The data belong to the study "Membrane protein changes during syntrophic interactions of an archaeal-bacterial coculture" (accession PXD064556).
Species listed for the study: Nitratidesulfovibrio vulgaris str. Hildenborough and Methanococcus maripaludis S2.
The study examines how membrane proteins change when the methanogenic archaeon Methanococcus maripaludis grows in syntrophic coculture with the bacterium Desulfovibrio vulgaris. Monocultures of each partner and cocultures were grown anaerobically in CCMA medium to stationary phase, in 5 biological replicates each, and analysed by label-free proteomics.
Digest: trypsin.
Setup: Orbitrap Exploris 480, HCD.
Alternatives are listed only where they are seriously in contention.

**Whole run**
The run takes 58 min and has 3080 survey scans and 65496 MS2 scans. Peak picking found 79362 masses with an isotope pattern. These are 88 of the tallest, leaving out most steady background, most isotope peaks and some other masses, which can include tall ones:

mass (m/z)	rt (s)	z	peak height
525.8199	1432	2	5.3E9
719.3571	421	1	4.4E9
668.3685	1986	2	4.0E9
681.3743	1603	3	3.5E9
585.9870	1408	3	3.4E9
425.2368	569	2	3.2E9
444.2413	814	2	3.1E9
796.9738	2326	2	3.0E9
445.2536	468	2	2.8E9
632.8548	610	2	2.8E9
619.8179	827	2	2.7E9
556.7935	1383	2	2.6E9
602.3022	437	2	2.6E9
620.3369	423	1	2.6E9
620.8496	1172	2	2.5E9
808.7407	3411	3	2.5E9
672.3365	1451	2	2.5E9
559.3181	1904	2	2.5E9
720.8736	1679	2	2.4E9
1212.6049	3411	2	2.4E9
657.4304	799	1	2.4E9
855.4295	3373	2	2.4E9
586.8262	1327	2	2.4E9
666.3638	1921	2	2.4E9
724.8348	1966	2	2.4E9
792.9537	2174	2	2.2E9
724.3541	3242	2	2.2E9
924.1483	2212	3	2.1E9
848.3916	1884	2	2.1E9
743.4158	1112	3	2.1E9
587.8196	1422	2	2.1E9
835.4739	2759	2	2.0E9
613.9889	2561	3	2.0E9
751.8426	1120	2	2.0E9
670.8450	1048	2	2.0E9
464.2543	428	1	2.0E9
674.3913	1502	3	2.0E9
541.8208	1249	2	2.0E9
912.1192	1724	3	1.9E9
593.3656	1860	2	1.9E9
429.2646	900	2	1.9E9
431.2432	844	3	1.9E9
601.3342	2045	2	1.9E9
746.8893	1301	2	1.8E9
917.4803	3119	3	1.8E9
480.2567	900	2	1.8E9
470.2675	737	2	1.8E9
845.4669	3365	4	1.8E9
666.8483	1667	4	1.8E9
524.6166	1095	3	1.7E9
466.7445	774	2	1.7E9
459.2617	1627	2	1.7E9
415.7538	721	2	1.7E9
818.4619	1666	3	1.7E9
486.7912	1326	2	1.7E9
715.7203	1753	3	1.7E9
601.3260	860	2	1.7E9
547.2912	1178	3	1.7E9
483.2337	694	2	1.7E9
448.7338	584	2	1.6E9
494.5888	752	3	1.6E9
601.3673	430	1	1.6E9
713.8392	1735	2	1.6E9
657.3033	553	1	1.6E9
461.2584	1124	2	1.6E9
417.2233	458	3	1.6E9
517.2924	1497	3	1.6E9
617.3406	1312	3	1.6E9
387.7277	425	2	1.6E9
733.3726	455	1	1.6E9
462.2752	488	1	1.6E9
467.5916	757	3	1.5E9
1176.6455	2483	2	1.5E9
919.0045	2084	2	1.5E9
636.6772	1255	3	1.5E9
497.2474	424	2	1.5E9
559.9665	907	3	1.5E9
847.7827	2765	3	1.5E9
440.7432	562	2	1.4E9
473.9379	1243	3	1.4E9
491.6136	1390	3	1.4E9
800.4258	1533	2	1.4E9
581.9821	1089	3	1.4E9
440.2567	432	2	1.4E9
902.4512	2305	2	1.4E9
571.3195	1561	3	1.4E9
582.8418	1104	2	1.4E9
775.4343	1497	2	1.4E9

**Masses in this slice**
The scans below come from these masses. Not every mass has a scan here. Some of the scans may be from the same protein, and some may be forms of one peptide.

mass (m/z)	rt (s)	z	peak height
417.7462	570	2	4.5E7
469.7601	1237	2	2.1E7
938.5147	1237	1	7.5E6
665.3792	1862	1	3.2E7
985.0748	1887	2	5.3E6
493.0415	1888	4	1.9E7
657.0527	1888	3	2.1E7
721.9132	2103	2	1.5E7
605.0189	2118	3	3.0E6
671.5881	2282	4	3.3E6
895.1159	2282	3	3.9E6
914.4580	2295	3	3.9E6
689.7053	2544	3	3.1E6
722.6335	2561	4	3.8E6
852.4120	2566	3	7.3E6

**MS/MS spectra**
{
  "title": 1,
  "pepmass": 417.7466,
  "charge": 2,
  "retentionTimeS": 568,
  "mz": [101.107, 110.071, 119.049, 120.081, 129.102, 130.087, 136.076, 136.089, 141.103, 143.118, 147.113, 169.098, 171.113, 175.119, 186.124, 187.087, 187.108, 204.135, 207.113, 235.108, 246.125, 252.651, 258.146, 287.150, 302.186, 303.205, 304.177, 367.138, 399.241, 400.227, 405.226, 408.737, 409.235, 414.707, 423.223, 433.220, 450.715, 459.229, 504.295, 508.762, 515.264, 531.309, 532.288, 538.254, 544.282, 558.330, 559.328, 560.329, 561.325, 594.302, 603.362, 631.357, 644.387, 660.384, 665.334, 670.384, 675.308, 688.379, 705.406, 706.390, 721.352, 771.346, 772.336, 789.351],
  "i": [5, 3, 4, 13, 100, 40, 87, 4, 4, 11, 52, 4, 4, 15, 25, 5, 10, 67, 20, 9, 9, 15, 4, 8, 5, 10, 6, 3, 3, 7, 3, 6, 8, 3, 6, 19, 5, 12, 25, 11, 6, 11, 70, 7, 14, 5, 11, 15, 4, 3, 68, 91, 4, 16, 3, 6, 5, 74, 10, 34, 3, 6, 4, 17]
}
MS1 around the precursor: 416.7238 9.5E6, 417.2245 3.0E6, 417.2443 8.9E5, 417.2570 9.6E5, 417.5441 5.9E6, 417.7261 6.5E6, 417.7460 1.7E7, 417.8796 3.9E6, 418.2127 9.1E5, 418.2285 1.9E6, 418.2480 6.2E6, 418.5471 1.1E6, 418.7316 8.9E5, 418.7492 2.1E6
Interpretation: FREVVGK, probability 0.80
Ion assignments: {"147.113": "y1 +K", "204.135": "y2 +G", "303.205": "y3 +V", "304.177": "b2 +FR", "433.220": "b3 +E", "532.288": "b4 +V", "631.357": "b5 +V", "688.379": "b6 +G", "129.102": "y1-H2O", "130.087": "y1-NH3", "186.124": "y2-H2O", "187.108": "y2-NH3", "670.384": "y6-NH3", "287.150": "b2-NH3", "515.264": "b4-NH3", "405.226": "a3", "504.295": "a4", "603.362": "a5", "660.384": "a6", "408.737": "parent-H2O²⁺", "409.235": "parent-NH3²⁺", "101.107": "Imm-K", "120.081": "Imm-F"}
Apparently also in the isolation window: YAVKNHDFEK, 3+, precursor 417.54. Ions: b2 235.108, y3 423.223, y4 538.254, y5 675.308, y6 789.351

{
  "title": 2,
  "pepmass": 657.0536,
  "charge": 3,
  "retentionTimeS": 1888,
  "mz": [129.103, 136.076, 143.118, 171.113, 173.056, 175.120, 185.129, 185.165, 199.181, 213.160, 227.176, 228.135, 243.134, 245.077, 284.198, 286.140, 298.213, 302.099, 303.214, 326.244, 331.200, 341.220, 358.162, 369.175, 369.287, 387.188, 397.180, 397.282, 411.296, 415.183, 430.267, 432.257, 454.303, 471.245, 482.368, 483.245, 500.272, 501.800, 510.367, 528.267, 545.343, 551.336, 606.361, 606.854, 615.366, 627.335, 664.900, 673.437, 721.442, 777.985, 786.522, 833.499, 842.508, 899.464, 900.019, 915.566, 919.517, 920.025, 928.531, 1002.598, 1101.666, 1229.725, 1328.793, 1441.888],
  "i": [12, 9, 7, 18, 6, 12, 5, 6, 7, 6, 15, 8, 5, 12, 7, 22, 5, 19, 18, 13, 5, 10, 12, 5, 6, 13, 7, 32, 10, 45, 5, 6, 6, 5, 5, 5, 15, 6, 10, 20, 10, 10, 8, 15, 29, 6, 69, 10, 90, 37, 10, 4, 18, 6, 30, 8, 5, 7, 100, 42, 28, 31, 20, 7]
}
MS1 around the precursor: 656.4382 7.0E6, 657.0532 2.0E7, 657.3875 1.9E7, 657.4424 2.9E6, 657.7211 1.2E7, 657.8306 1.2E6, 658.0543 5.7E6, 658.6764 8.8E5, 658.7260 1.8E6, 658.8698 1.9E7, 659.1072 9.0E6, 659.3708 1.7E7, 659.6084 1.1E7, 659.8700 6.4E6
Interpretation: IGDEIIVQVSELKLEKR, probability 0.99
Ion assignments: {"175.120": "y1 +R", "303.214": "y2 +K", "432.257": "y3 +E", "545.343": "y4 +L", "673.437": "y5 +K", "786.522": "y6 +L", "915.566": "y7 +E", "1002.598": "y8 +S", "501.800": "y8²⁺", "1101.666": "y9 +V", "551.336": "y9²⁺", "1229.725": "y10 +Q", "615.366": "y10²⁺", "1328.793": "y11 +V", "664.900": "y11²⁺", "1441.888": "y12 +I", "721.442": "y12²⁺", "777.985": "y13²⁺ +I", "842.508": "y14²⁺ +E", "900.019": "y15²⁺ +D", "928.531": "y16²⁺ +G", "171.113": "b2 +IG", "286.140": "b3 +D", "415.183": "b4 +E", "528.267": "b5 +I", "606.361": "y10-H2O²⁺", "606.854": "y10-NH3²⁺", "833.499": "y14-H2O²⁺", "919.517": "y16-H2O²⁺", "920.025": "y16-NH3²⁺", "143.118": "a2", "387.188": "a4", "500.272": "a5", "173.056": "int. GD", "185.165": "int. IV-CO", "199.181": "int. II-CO", "213.160": "int. IV", "227.176": "int. II", "228.135": "int. VQ", "243.134": "int. EI", "245.077": "int. DE", "302.099": "int. GDE", "326.244": "int. IIV", "341.220": "int. IVQ", "358.162": "int. DEI", "454.303": "int. IIVQ", "471.245": "int. DEII"}

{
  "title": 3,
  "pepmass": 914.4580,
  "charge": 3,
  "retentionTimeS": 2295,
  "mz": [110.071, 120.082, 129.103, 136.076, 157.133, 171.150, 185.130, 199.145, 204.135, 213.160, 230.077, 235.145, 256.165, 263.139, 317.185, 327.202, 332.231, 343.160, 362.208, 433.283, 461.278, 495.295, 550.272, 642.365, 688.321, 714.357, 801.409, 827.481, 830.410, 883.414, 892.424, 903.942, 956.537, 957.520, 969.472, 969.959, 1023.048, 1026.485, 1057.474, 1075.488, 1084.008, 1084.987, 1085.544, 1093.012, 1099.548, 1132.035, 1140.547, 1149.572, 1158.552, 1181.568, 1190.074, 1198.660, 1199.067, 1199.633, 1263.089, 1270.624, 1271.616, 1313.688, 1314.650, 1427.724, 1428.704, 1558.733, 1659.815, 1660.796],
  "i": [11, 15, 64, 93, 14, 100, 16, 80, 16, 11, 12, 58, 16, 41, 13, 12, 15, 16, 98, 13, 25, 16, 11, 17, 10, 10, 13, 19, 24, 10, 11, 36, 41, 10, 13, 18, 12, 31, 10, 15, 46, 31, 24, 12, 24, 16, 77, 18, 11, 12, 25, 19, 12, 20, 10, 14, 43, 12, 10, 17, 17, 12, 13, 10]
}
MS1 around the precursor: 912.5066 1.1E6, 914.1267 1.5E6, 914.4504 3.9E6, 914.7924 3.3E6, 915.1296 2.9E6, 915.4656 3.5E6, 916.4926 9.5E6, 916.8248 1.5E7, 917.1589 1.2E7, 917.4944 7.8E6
Interpretation: VVYVLDNMFTMNDLEEGKFYKGK via the M+1 peak, probability 0.99
Ion assignments: {"204.135": "y2 +GK", "332.231": "y3 +K", "495.295": "y4 +Y", "642.365": "y5 +F", "827.481": "y7 +GK", "956.537": "y8 +E", "1198.660": "y10 +LE", "1313.688": "y11 +D", "1427.724": "y12 +N", "714.357": "y12²⁺", "1659.815": "y14 +TM", "830.410": "y14²⁺", "903.942": "y15²⁺ +F", "969.472": "y16²⁺ +M", "1026.485": "y17²⁺ +N", "1084.008": "y18²⁺ +D", "1140.547": "y19²⁺ +L", "1190.074": "y20²⁺ +V", "1271.616": "y21²⁺ +Y", "199.145": "b2 +VV", "362.208": "b3 +Y", "461.278": "b4 +V", "129.103": "y1-H2O", "1075.488": "y18-NH3²⁺", "1132.035": "y19-NH3²⁺", "1181.568": "y20-NH3²⁺", "1263.089": "y21-NH3²⁺", "171.150": "a2", "433.283": "a4", "213.160": "int. VL", "230.077": "int. DN", "235.145": "int. VY-CO", "263.139": "int. VY", "120.082": "Imm-F", "136.076": "Imm-Y"}

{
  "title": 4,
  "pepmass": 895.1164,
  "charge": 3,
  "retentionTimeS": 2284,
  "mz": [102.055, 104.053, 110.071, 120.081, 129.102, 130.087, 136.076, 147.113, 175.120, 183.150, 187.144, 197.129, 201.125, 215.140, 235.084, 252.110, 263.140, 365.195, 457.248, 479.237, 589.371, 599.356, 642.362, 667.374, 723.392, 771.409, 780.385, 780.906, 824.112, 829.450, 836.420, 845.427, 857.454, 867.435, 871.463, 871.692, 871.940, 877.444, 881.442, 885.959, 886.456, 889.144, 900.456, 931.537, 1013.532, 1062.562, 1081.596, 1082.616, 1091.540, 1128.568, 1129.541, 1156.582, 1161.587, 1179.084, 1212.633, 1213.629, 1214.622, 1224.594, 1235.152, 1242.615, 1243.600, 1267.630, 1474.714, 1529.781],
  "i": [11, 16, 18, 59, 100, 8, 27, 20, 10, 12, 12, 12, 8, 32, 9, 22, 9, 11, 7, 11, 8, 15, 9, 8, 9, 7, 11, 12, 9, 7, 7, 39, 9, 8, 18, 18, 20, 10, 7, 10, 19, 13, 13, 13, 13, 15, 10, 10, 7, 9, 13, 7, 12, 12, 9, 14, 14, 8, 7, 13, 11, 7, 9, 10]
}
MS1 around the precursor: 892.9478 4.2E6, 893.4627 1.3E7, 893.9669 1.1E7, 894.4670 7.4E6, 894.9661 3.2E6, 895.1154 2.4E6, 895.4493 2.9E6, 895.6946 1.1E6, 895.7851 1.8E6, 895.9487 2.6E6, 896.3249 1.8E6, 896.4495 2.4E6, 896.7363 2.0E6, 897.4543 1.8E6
Interpretation: KVVYVLDNMFTMNDLEEGKFYK, probability 0.99
Ion assignments: {"147.113": "y1 +K", "457.248": "y3 +FY", "642.362": "y5 +GK", "771.409": "y6 +E", "900.456": "y7 +E", "1013.532": "y8 +L", "1128.568": "y9 +D", "1242.615": "y10 +N", "1474.714": "y12 +TM", "589.371": "b5", "931.537": "b8 +LDN", "1062.562": "b9 +M", "129.102": "y1-H2O", "130.087": "y1-NH3", "1224.594": "y10-H2O", "1179.084": "b20-NH3²⁺", "102.055": "Imm-E", "104.053": "Imm-M", "120.081": "Imm-F", "136.076": "Imm-Y"}

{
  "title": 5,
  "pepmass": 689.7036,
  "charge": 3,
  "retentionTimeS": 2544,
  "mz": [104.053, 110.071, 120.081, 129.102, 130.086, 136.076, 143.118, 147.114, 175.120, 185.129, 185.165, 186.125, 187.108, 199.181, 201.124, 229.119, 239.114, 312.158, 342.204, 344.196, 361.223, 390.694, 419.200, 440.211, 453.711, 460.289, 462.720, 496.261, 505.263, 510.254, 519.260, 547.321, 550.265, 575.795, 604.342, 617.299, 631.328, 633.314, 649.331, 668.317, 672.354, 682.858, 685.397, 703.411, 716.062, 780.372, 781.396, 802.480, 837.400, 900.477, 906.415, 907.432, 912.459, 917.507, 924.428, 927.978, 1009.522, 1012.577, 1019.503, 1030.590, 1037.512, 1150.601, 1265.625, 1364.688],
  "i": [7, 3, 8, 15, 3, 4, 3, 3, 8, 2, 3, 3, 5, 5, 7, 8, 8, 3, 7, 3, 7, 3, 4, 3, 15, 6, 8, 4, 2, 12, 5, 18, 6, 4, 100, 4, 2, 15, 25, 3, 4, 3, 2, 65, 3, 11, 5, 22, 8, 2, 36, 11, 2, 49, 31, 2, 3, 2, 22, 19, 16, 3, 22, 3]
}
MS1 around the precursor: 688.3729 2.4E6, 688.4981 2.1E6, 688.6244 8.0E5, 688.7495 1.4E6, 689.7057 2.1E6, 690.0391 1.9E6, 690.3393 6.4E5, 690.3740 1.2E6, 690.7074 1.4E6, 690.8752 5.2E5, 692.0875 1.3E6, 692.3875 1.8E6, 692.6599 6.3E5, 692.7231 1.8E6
Interpretation: THPDVVMGSIIDVVGSVSVR, probability 0.99
Ion assignments: {"175.120": "y1 +R", "361.223": "y3 +SV", "460.289": "y4 +V", "547.321": "y5 +S", "604.342": "y6 +G", "703.411": "y7 +V", "802.480": "y8 +V", "917.507": "y9 +D", "1030.590": "y10 +I", "239.114": "b2 +TH", "550.265": "b5 +PDV", "649.331": "b6 +V", "780.372": "b7 +M", "390.694": "b7²⁺", "837.400": "b8 +G", "419.200": "b8²⁺", "924.428": "b9 +S", "462.720": "b9²⁺", "1037.512": "b10 +I", "519.260": "b10²⁺", "1150.601": "b11 +I", "575.795": "b11²⁺", "1265.625": "b12 +D", "633.314": "b12²⁺", "1364.688": "b13 +V", "344.196": "y3-NH3", "685.397": "y7-H2O", "900.477": "y9-NH3", "1012.577": "y10-H2O", "631.328": "b6-H2O", "906.415": "b9-H2O", "453.711": "b9-H2O²⁺", "1019.503": "b10-H2O", "510.254": "b10-H2O²⁺", "1009.522": "a10", "187.108": "int. SV", "201.124": "int. SI", "229.119": "int. ID", "312.158": "int. PDV", "342.204": "int. IID", "104.053": "Imm-M", "110.071": "Imm-H"}

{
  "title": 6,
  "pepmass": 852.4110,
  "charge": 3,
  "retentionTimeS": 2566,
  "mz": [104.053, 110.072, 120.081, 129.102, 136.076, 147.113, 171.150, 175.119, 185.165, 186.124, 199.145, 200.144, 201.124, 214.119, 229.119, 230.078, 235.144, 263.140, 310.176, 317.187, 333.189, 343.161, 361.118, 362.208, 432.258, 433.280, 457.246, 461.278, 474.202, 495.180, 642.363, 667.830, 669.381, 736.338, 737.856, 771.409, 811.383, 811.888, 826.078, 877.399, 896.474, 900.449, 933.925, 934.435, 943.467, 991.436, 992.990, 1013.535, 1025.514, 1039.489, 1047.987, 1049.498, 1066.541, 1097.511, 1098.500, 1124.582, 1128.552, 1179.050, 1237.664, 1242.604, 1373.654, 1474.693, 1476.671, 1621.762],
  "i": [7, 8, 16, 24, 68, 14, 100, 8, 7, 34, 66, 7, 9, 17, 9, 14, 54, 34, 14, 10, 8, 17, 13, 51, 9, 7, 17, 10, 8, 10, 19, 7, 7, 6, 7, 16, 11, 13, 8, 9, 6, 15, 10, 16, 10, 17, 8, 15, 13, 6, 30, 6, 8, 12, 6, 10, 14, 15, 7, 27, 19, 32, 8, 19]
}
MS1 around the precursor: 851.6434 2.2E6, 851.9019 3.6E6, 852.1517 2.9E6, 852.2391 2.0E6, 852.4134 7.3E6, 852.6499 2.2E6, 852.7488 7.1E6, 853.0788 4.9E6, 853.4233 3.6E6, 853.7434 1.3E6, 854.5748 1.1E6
Relative to scan 4, this peptide measures about 128.12 Da lighter. The peaks in common include scan 4's y3, y5, y6, y7, y8, y9, y10 and y12.
Interpretation: VVYVLDNMFTMNDLEEGKFYK, probability 0.99
Ion assignments: {"147.113": "y1 +K", "310.176": "y2 +Y", "457.246": "y3 +F", "642.363": "y5 +GK", "771.409": "y6 +E", "900.449": "y7 +E", "1013.535": "y8 +L", "1128.552": "y9 +D", "1242.604": "y10 +N", "1373.654": "y11 +M", "1474.693": "y12 +T", "737.856": "y12²⁺", "1621.762": "y13 +F", "811.383": "y13²⁺", "933.925": "y15²⁺ +NM", "991.436": "y16²⁺ +D", "1047.987": "y17²⁺ +L", "1097.511": "y18²⁺ +V", "1179.050": "y19²⁺ +Y", "199.145": "b2 +VV", "362.208": "b3 +Y", "461.278": "b4 +V", "129.102": "y1-H2O", "171.150": "a2", "433.280": "a4", "186.124": "int. GK", "201.124": "int. LD-CO", "229.119": "int. LD", "230.078": "int. DN", "235.144": "int. VY-CO", "263.140": "int. VY", "343.161": "int. LDN", "361.118": "int. DNM", "474.202": "int. LDNM", "104.053": "Imm-M", "120.081": "Imm-F", "136.076": "Imm-Y", "811.888": "y13²⁺ isotope"}

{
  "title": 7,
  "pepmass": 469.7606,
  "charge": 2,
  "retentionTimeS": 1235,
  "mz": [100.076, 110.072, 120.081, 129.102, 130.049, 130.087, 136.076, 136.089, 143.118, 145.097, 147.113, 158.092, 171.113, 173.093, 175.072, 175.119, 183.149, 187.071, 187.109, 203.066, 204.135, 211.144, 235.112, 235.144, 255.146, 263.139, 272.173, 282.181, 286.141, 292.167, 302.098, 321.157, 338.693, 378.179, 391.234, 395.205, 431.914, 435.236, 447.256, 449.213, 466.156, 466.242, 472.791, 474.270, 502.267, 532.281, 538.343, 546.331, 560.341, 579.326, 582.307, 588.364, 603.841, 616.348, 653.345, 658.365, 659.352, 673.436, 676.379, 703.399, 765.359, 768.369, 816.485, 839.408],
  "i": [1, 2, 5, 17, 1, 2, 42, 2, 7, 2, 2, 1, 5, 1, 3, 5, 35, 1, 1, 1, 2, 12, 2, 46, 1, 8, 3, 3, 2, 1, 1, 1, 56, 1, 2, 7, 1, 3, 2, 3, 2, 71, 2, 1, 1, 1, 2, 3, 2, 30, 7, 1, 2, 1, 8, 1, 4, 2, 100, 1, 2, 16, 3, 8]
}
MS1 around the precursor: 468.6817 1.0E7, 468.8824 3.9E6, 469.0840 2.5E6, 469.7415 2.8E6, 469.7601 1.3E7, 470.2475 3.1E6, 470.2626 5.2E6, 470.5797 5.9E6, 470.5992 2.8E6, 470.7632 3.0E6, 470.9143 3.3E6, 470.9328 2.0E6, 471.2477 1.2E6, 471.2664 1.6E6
Interpretation: YVPIAGYR, probability 0.99
Ion assignments: {"175.119": "y1 +R", "395.205": "y3 +GY", "466.242": "y4 +A", "579.326": "y5 +I", "676.379": "y6 +P", "338.693": "y6²⁺", "263.139": "b2 +YV", "158.092": "y1-NH3", "321.157": "y2-NH3", "378.179": "y3-NH3", "449.213": "y4-NH3", "659.352": "y6-NH3", "235.144": "a2", "183.149": "int. PI-CO", "211.144": "int. PI", "282.181": "int. PIA", "502.267": "int. PIAGY", "136.076": "Imm-Y"}

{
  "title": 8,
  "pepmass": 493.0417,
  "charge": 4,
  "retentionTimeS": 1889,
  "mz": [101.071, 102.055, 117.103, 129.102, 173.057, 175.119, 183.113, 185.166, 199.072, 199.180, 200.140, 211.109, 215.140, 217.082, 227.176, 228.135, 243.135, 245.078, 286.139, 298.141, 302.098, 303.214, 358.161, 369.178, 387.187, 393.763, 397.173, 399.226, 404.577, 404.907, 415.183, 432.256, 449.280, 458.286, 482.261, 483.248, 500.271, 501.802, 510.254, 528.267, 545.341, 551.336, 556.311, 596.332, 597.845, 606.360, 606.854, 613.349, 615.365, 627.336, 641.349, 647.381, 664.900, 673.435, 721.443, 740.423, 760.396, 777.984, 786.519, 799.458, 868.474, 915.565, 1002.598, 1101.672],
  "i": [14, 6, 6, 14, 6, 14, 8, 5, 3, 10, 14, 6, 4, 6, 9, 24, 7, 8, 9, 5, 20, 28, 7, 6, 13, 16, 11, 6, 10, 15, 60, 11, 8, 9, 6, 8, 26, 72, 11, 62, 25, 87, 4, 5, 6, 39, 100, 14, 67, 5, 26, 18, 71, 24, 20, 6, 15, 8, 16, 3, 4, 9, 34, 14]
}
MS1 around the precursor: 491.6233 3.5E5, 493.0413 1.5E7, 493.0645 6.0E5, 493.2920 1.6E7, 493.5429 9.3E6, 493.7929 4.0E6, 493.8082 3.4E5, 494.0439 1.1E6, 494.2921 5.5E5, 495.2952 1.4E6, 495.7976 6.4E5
The same neutral mass as scan 2, in a different charge state and at about the same time. Recurring here: scan 2's y8, y8²⁺, y9, y9²⁺, y10²⁺, y11²⁺, y12²⁺ and y13²⁺.
Interpretation: IGDEIIVQVSELKLEKR, probability 0.99
Ion assignments: {"175.119": "y1 +R", "303.214": "y2 +K", "432.256": "y3 +E", "545.341": "y4 +L", "673.435": "y5 +K", "786.519": "y6 +L", "393.763": "y6²⁺", "915.565": "y7 +E", "458.286": "y7²⁺", "1002.598": "y8 +S", "501.802": "y8²⁺", "1101.672": "y9 +V", "551.336": "y9²⁺", "615.365": "y10²⁺ +Q", "664.900": "y11²⁺ +V", "721.443": "y12²⁺ +I", "777.984": "y13²⁺ +I", "286.139": "b3 +IGD", "415.183": "b4 +E", "528.267": "b5 +I", "641.349": "b6 +I", "740.423": "b7 +V", "868.474": "b8 +Q", "449.280": "y7-H2O²⁺", "606.360": "y10-H2O²⁺", "606.854": "y10-NH3²⁺", "397.173": "b4-H2O", "510.254": "b5-H2O", "387.187": "a4", "500.271": "a5", "173.057": "int. GD", "199.072": "int. SE-H2O", "199.180": "int. II-CO", "200.140": "int. VQ-CO", "215.140": "int. EI-CO", "217.082": "int. SE", "227.176": "int. II", "228.135": "int. VQ", "243.135": "int. EI", "245.078": "int. DE", "302.098": "int. GDE", "358.161": "int. DEI", "101.071": "Imm-Q", "102.055": "Imm-E"}

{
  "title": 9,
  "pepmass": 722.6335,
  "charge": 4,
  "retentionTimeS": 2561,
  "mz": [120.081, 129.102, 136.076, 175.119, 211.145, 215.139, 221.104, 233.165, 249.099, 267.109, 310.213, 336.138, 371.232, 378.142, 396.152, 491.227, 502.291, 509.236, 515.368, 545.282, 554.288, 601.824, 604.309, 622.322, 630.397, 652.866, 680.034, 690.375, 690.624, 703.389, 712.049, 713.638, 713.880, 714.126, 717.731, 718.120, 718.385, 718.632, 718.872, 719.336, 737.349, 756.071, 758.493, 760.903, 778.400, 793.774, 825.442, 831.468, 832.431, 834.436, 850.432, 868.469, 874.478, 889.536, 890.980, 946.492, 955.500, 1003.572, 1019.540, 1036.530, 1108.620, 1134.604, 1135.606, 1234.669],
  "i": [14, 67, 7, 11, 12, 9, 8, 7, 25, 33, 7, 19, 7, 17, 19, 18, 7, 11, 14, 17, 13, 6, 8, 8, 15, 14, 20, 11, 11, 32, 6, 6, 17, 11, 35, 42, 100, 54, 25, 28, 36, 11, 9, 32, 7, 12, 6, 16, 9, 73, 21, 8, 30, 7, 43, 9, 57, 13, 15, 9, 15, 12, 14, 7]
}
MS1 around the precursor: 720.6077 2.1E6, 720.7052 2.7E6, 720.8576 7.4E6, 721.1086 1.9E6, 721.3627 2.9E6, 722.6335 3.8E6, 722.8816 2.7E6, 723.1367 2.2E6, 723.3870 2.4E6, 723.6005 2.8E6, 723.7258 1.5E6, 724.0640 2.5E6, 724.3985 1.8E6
Interpretation: EHELIDIKEIFDTGLMNMKDKVIR, probability 0.99
Ion assignments: {"175.119": "y1 +R", "515.368": "y4 +KVI", "630.397": "y5 +D", "758.493": "y6 +K", "889.536": "y7 +M", "1003.572": "y8 +N", "502.291": "y8²⁺", "652.866": "y11²⁺ +GLM", "703.389": "y12²⁺ +T", "760.903": "y13²⁺ +D", "834.436": "y14²⁺ +F", "890.980": "y15²⁺ +I", "955.500": "y16²⁺ +E", "1019.540": "y17²⁺ +K", "680.034": "y17³⁺", "717.731": "y18³⁺ +I", "756.071": "y19³⁺ +D", "793.774": "y20³⁺ +I", "831.468": "y21³⁺ +L", "874.478": "y22³⁺ +E", "690.375": "y23⁴⁺ +H", "267.109": "b2 +EH", "396.152": "b3 +E", "509.236": "b4 +L", "622.322": "b5 +I", "737.349": "b6 +D", "850.432": "b7 +I", "554.288": "b9²⁺ +KE", "371.232": "y6-NH3²⁺", "946.492": "y16-H2O²⁺", "249.099": "b2-H2O", "378.142": "b3-H2O", "491.227": "b4-H2O", "604.309": "b5-H2O", "719.336": "b6-H2O", "545.282": "b9-H2O²⁺", "601.824": "b10-H2O²⁺", "120.081": "Imm-F", "690.624": "y23⁴⁺ isotope"}

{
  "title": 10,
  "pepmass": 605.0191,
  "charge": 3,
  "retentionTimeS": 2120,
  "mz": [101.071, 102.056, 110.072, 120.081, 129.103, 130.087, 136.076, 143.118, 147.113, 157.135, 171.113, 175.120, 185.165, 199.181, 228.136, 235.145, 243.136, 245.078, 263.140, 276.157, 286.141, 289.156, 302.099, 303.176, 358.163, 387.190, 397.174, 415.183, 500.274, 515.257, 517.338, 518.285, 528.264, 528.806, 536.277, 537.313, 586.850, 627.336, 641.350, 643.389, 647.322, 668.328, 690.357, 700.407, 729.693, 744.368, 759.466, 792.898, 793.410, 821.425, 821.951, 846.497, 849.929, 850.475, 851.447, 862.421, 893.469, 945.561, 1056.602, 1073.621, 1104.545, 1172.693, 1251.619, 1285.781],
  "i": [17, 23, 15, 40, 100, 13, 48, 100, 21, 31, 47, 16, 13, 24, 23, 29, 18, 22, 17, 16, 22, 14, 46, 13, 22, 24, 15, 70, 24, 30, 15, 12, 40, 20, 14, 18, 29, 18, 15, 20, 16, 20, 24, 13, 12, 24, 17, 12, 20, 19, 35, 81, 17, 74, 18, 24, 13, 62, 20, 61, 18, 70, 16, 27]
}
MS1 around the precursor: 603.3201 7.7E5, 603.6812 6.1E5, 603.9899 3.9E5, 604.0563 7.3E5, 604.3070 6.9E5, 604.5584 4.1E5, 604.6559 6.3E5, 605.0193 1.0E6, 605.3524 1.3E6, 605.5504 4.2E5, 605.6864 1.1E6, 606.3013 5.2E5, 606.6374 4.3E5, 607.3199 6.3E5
Against scan 8, this peptide measures about 156.10 Da lighter. Recurring here: scan 8's b3, b4, b5 and b6. Shifted by that mass: that scan's y2 to 147.113 (y1 here), y3 to 276.157 (y2 here), y5 to 517.338 (y4 here), y7 to 759.466 (y6 here), y8 to 846.497 (y7 here).
Interpretation: IGDEIIVQVSELKLEK, probability 0.99
Ion assignments: {"147.113": "y1 +K", "276.157": "y2 +E", "517.338": "y4 +KL", "759.466": "y6 +EL", "846.497": "y7 +S", "945.561": "y8 +V", "1073.621": "y9 +Q", "537.313": "y9²⁺", "1172.693": "y10 +V", "586.850": "y10²⁺", "1285.781": "y11 +I", "643.389": "y11²⁺", "821.951": "y14²⁺ +DEI", "850.475": "y15²⁺ +G", "171.113": "b2 +IG", "286.141": "b3 +D", "415.183": "b4 +E", "528.264": "b5 +I", "641.350": "b6 +I", "129.103": "y1-H2O", "130.087": "y1-NH3", "1056.602": "y9-NH3", "528.806": "y9-NH3²⁺", "397.174": "b4-H2O", "851.447": "b8-NH3", "143.118": "a2", "387.190": "a4", "500.274": "a5", "228.136": "int. VQ", "243.136": "int. EI", "245.078": "int. DE", "302.099": "int. GDE", "358.163": "int. DEI", "101.071": "Imm-Q", "102.056": "Imm-E"}

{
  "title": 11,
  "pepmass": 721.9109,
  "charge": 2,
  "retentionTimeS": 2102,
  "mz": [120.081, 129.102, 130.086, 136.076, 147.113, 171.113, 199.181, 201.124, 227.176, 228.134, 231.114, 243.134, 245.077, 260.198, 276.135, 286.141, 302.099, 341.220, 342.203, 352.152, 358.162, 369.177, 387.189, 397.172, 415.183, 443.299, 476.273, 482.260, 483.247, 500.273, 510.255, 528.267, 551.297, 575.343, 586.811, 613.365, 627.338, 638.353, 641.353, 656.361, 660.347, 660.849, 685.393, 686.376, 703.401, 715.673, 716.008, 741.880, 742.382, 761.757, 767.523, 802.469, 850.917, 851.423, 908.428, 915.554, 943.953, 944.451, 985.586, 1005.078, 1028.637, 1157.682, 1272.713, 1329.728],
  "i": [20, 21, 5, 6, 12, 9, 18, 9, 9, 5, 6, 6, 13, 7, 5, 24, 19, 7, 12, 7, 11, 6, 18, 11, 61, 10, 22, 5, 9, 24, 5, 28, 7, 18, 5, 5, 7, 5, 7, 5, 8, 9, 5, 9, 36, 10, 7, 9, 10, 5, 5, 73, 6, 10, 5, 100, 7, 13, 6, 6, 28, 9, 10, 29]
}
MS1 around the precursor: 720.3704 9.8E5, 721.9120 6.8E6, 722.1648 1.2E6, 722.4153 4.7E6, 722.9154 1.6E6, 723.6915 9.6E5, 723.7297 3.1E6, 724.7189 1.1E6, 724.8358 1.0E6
Relative to scan 10, the neutral mass is about 370.23 Da lighter. The peaks in common include that scan's b2, b3, b4, b5, b6 and y1. Moved by the same mass: scan 10's y7 to 476.273 (y4 here), y8 to 575.343 (y5 here), y9 to 703.401 (y6 here), y10 to 802.469 (y7 here), y11 to 915.554 (y8 here).
Interpretation: IGDEIIVQVSELK, probability 0.99
Ion assignments: {"147.113": "y1 +K", "260.198": "y2 +L", "476.273": "y4 +SE", "575.343": "y5 +V", "703.401": "y6 +Q", "802.469": "y7 +V", "915.554": "y8 +I", "1028.637": "y9 +I", "1157.682": "y10 +E", "1272.713": "y11 +D", "1329.728": "y12 +G", "171.113": "b2 +IG", "286.141": "b3 +D", "415.183": "b4 +E", "528.267": "b5 +I", "641.353": "b6 +I", "129.102": "y1-H2O", "130.086": "y1-NH3", "685.393": "y6-H2O", "686.376": "y6-NH3", "656.361": "y12-H2O²⁺", "397.172": "b4-H2O", "510.255": "b5-H2O", "387.189": "a4", "500.273": "a5", "199.181": "int. II-CO", "227.176": "int. II", "228.134": "int. VQ", "243.134": "int. EI", "245.077": "int. DE", "302.099": "int. GDE", "341.220": "int. IVQ", "358.162": "int. DEI"}

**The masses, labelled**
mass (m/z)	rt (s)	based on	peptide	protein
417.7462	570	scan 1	FREVVGK (uncertain)	Phosphoesterase, RecJ-like:RNA binding S1:OB-fold nucleic acid binding domain Related protein (Q6LXN5), if the peptide is right
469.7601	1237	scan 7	YVPIAGYR	Phosphoesterase, RecJ-like:RNA binding S1:OB-fold nucleic acid binding domain Related protein (Q6LXN5)
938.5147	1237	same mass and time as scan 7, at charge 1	YVPIAGYR	Phosphoesterase, RecJ-like:RNA binding S1:OB-fold nucleic acid binding domain Related protein (Q6LXN5)
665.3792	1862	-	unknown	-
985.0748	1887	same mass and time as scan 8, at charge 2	IGDEIIVQVSELKLEKR	Phosphoesterase, RecJ-like:RNA binding S1:OB-fold nucleic acid binding domain Related protein (Q6LXN5)
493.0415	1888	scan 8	IGDEIIVQVSELKLEKR	Phosphoesterase, RecJ-like:RNA binding S1:OB-fold nucleic acid binding domain Related protein (Q6LXN5)
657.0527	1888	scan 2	IGDEIIVQVSELKLEKR	Phosphoesterase, RecJ-like:RNA binding S1:OB-fold nucleic acid binding domain Related protein (Q6LXN5)
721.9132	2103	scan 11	IGDEIIVQVSELK	Phosphoesterase, RecJ-like:RNA binding S1:OB-fold nucleic acid binding domain Related protein (Q6LXN5)
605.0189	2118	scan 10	IGDEIIVQVSELKLEK	Phosphoesterase, RecJ-like:RNA binding S1:OB-fold nucleic acid binding domain Related protein (Q6LXN5)
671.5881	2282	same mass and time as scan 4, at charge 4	KVVYVLDNMFTMNDLEEGKFYK	Phosphoesterase, RecJ-like:RNA binding S1:OB-fold nucleic acid binding domain Related protein (Q6LXN5)
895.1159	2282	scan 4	KVVYVLDNMFTMNDLEEGKFYK	Phosphoesterase, RecJ-like:RNA binding S1:OB-fold nucleic acid binding domain Related protein (Q6LXN5)
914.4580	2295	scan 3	VVYVLDNMFTMNDLEEGKFYKGK via the M+1 peak	Phosphoesterase, RecJ-like:RNA binding S1:OB-fold nucleic acid binding domain Related protein (Q6LXN5)
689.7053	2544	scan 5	THPDVVMGSIIDVVGSVSVR	Phosphoesterase, RecJ-like:RNA binding S1:OB-fold nucleic acid binding domain Related protein (Q6LXN5)
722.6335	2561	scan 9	EHELIDIKEIFDTGLMNMKDKVIR	Phosphoesterase, RecJ-like:RNA binding S1:OB-fold nucleic acid binding domain Related protein (Q6LXN5)
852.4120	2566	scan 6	VVYVLDNMFTMNDLEEGKFYK	Phosphoesterase, RecJ-like:RNA binding S1:OB-fold nucleic acid binding domain Related protein (Q6LXN5)

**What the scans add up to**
- Scans 2, 3, 4, 5, 6, 7, 8, 9, 10 and 11: 9 peptides of Phosphoesterase, RecJ-like:RNA binding S1:OB-fold nucleic acid binding domain Related protein (MMP1314, Q6LXN5). These scans cover residues 118-141, 177-193, 199-206, 213-236 and 274-293 of its 761 residues. Scan 1 may belong here too.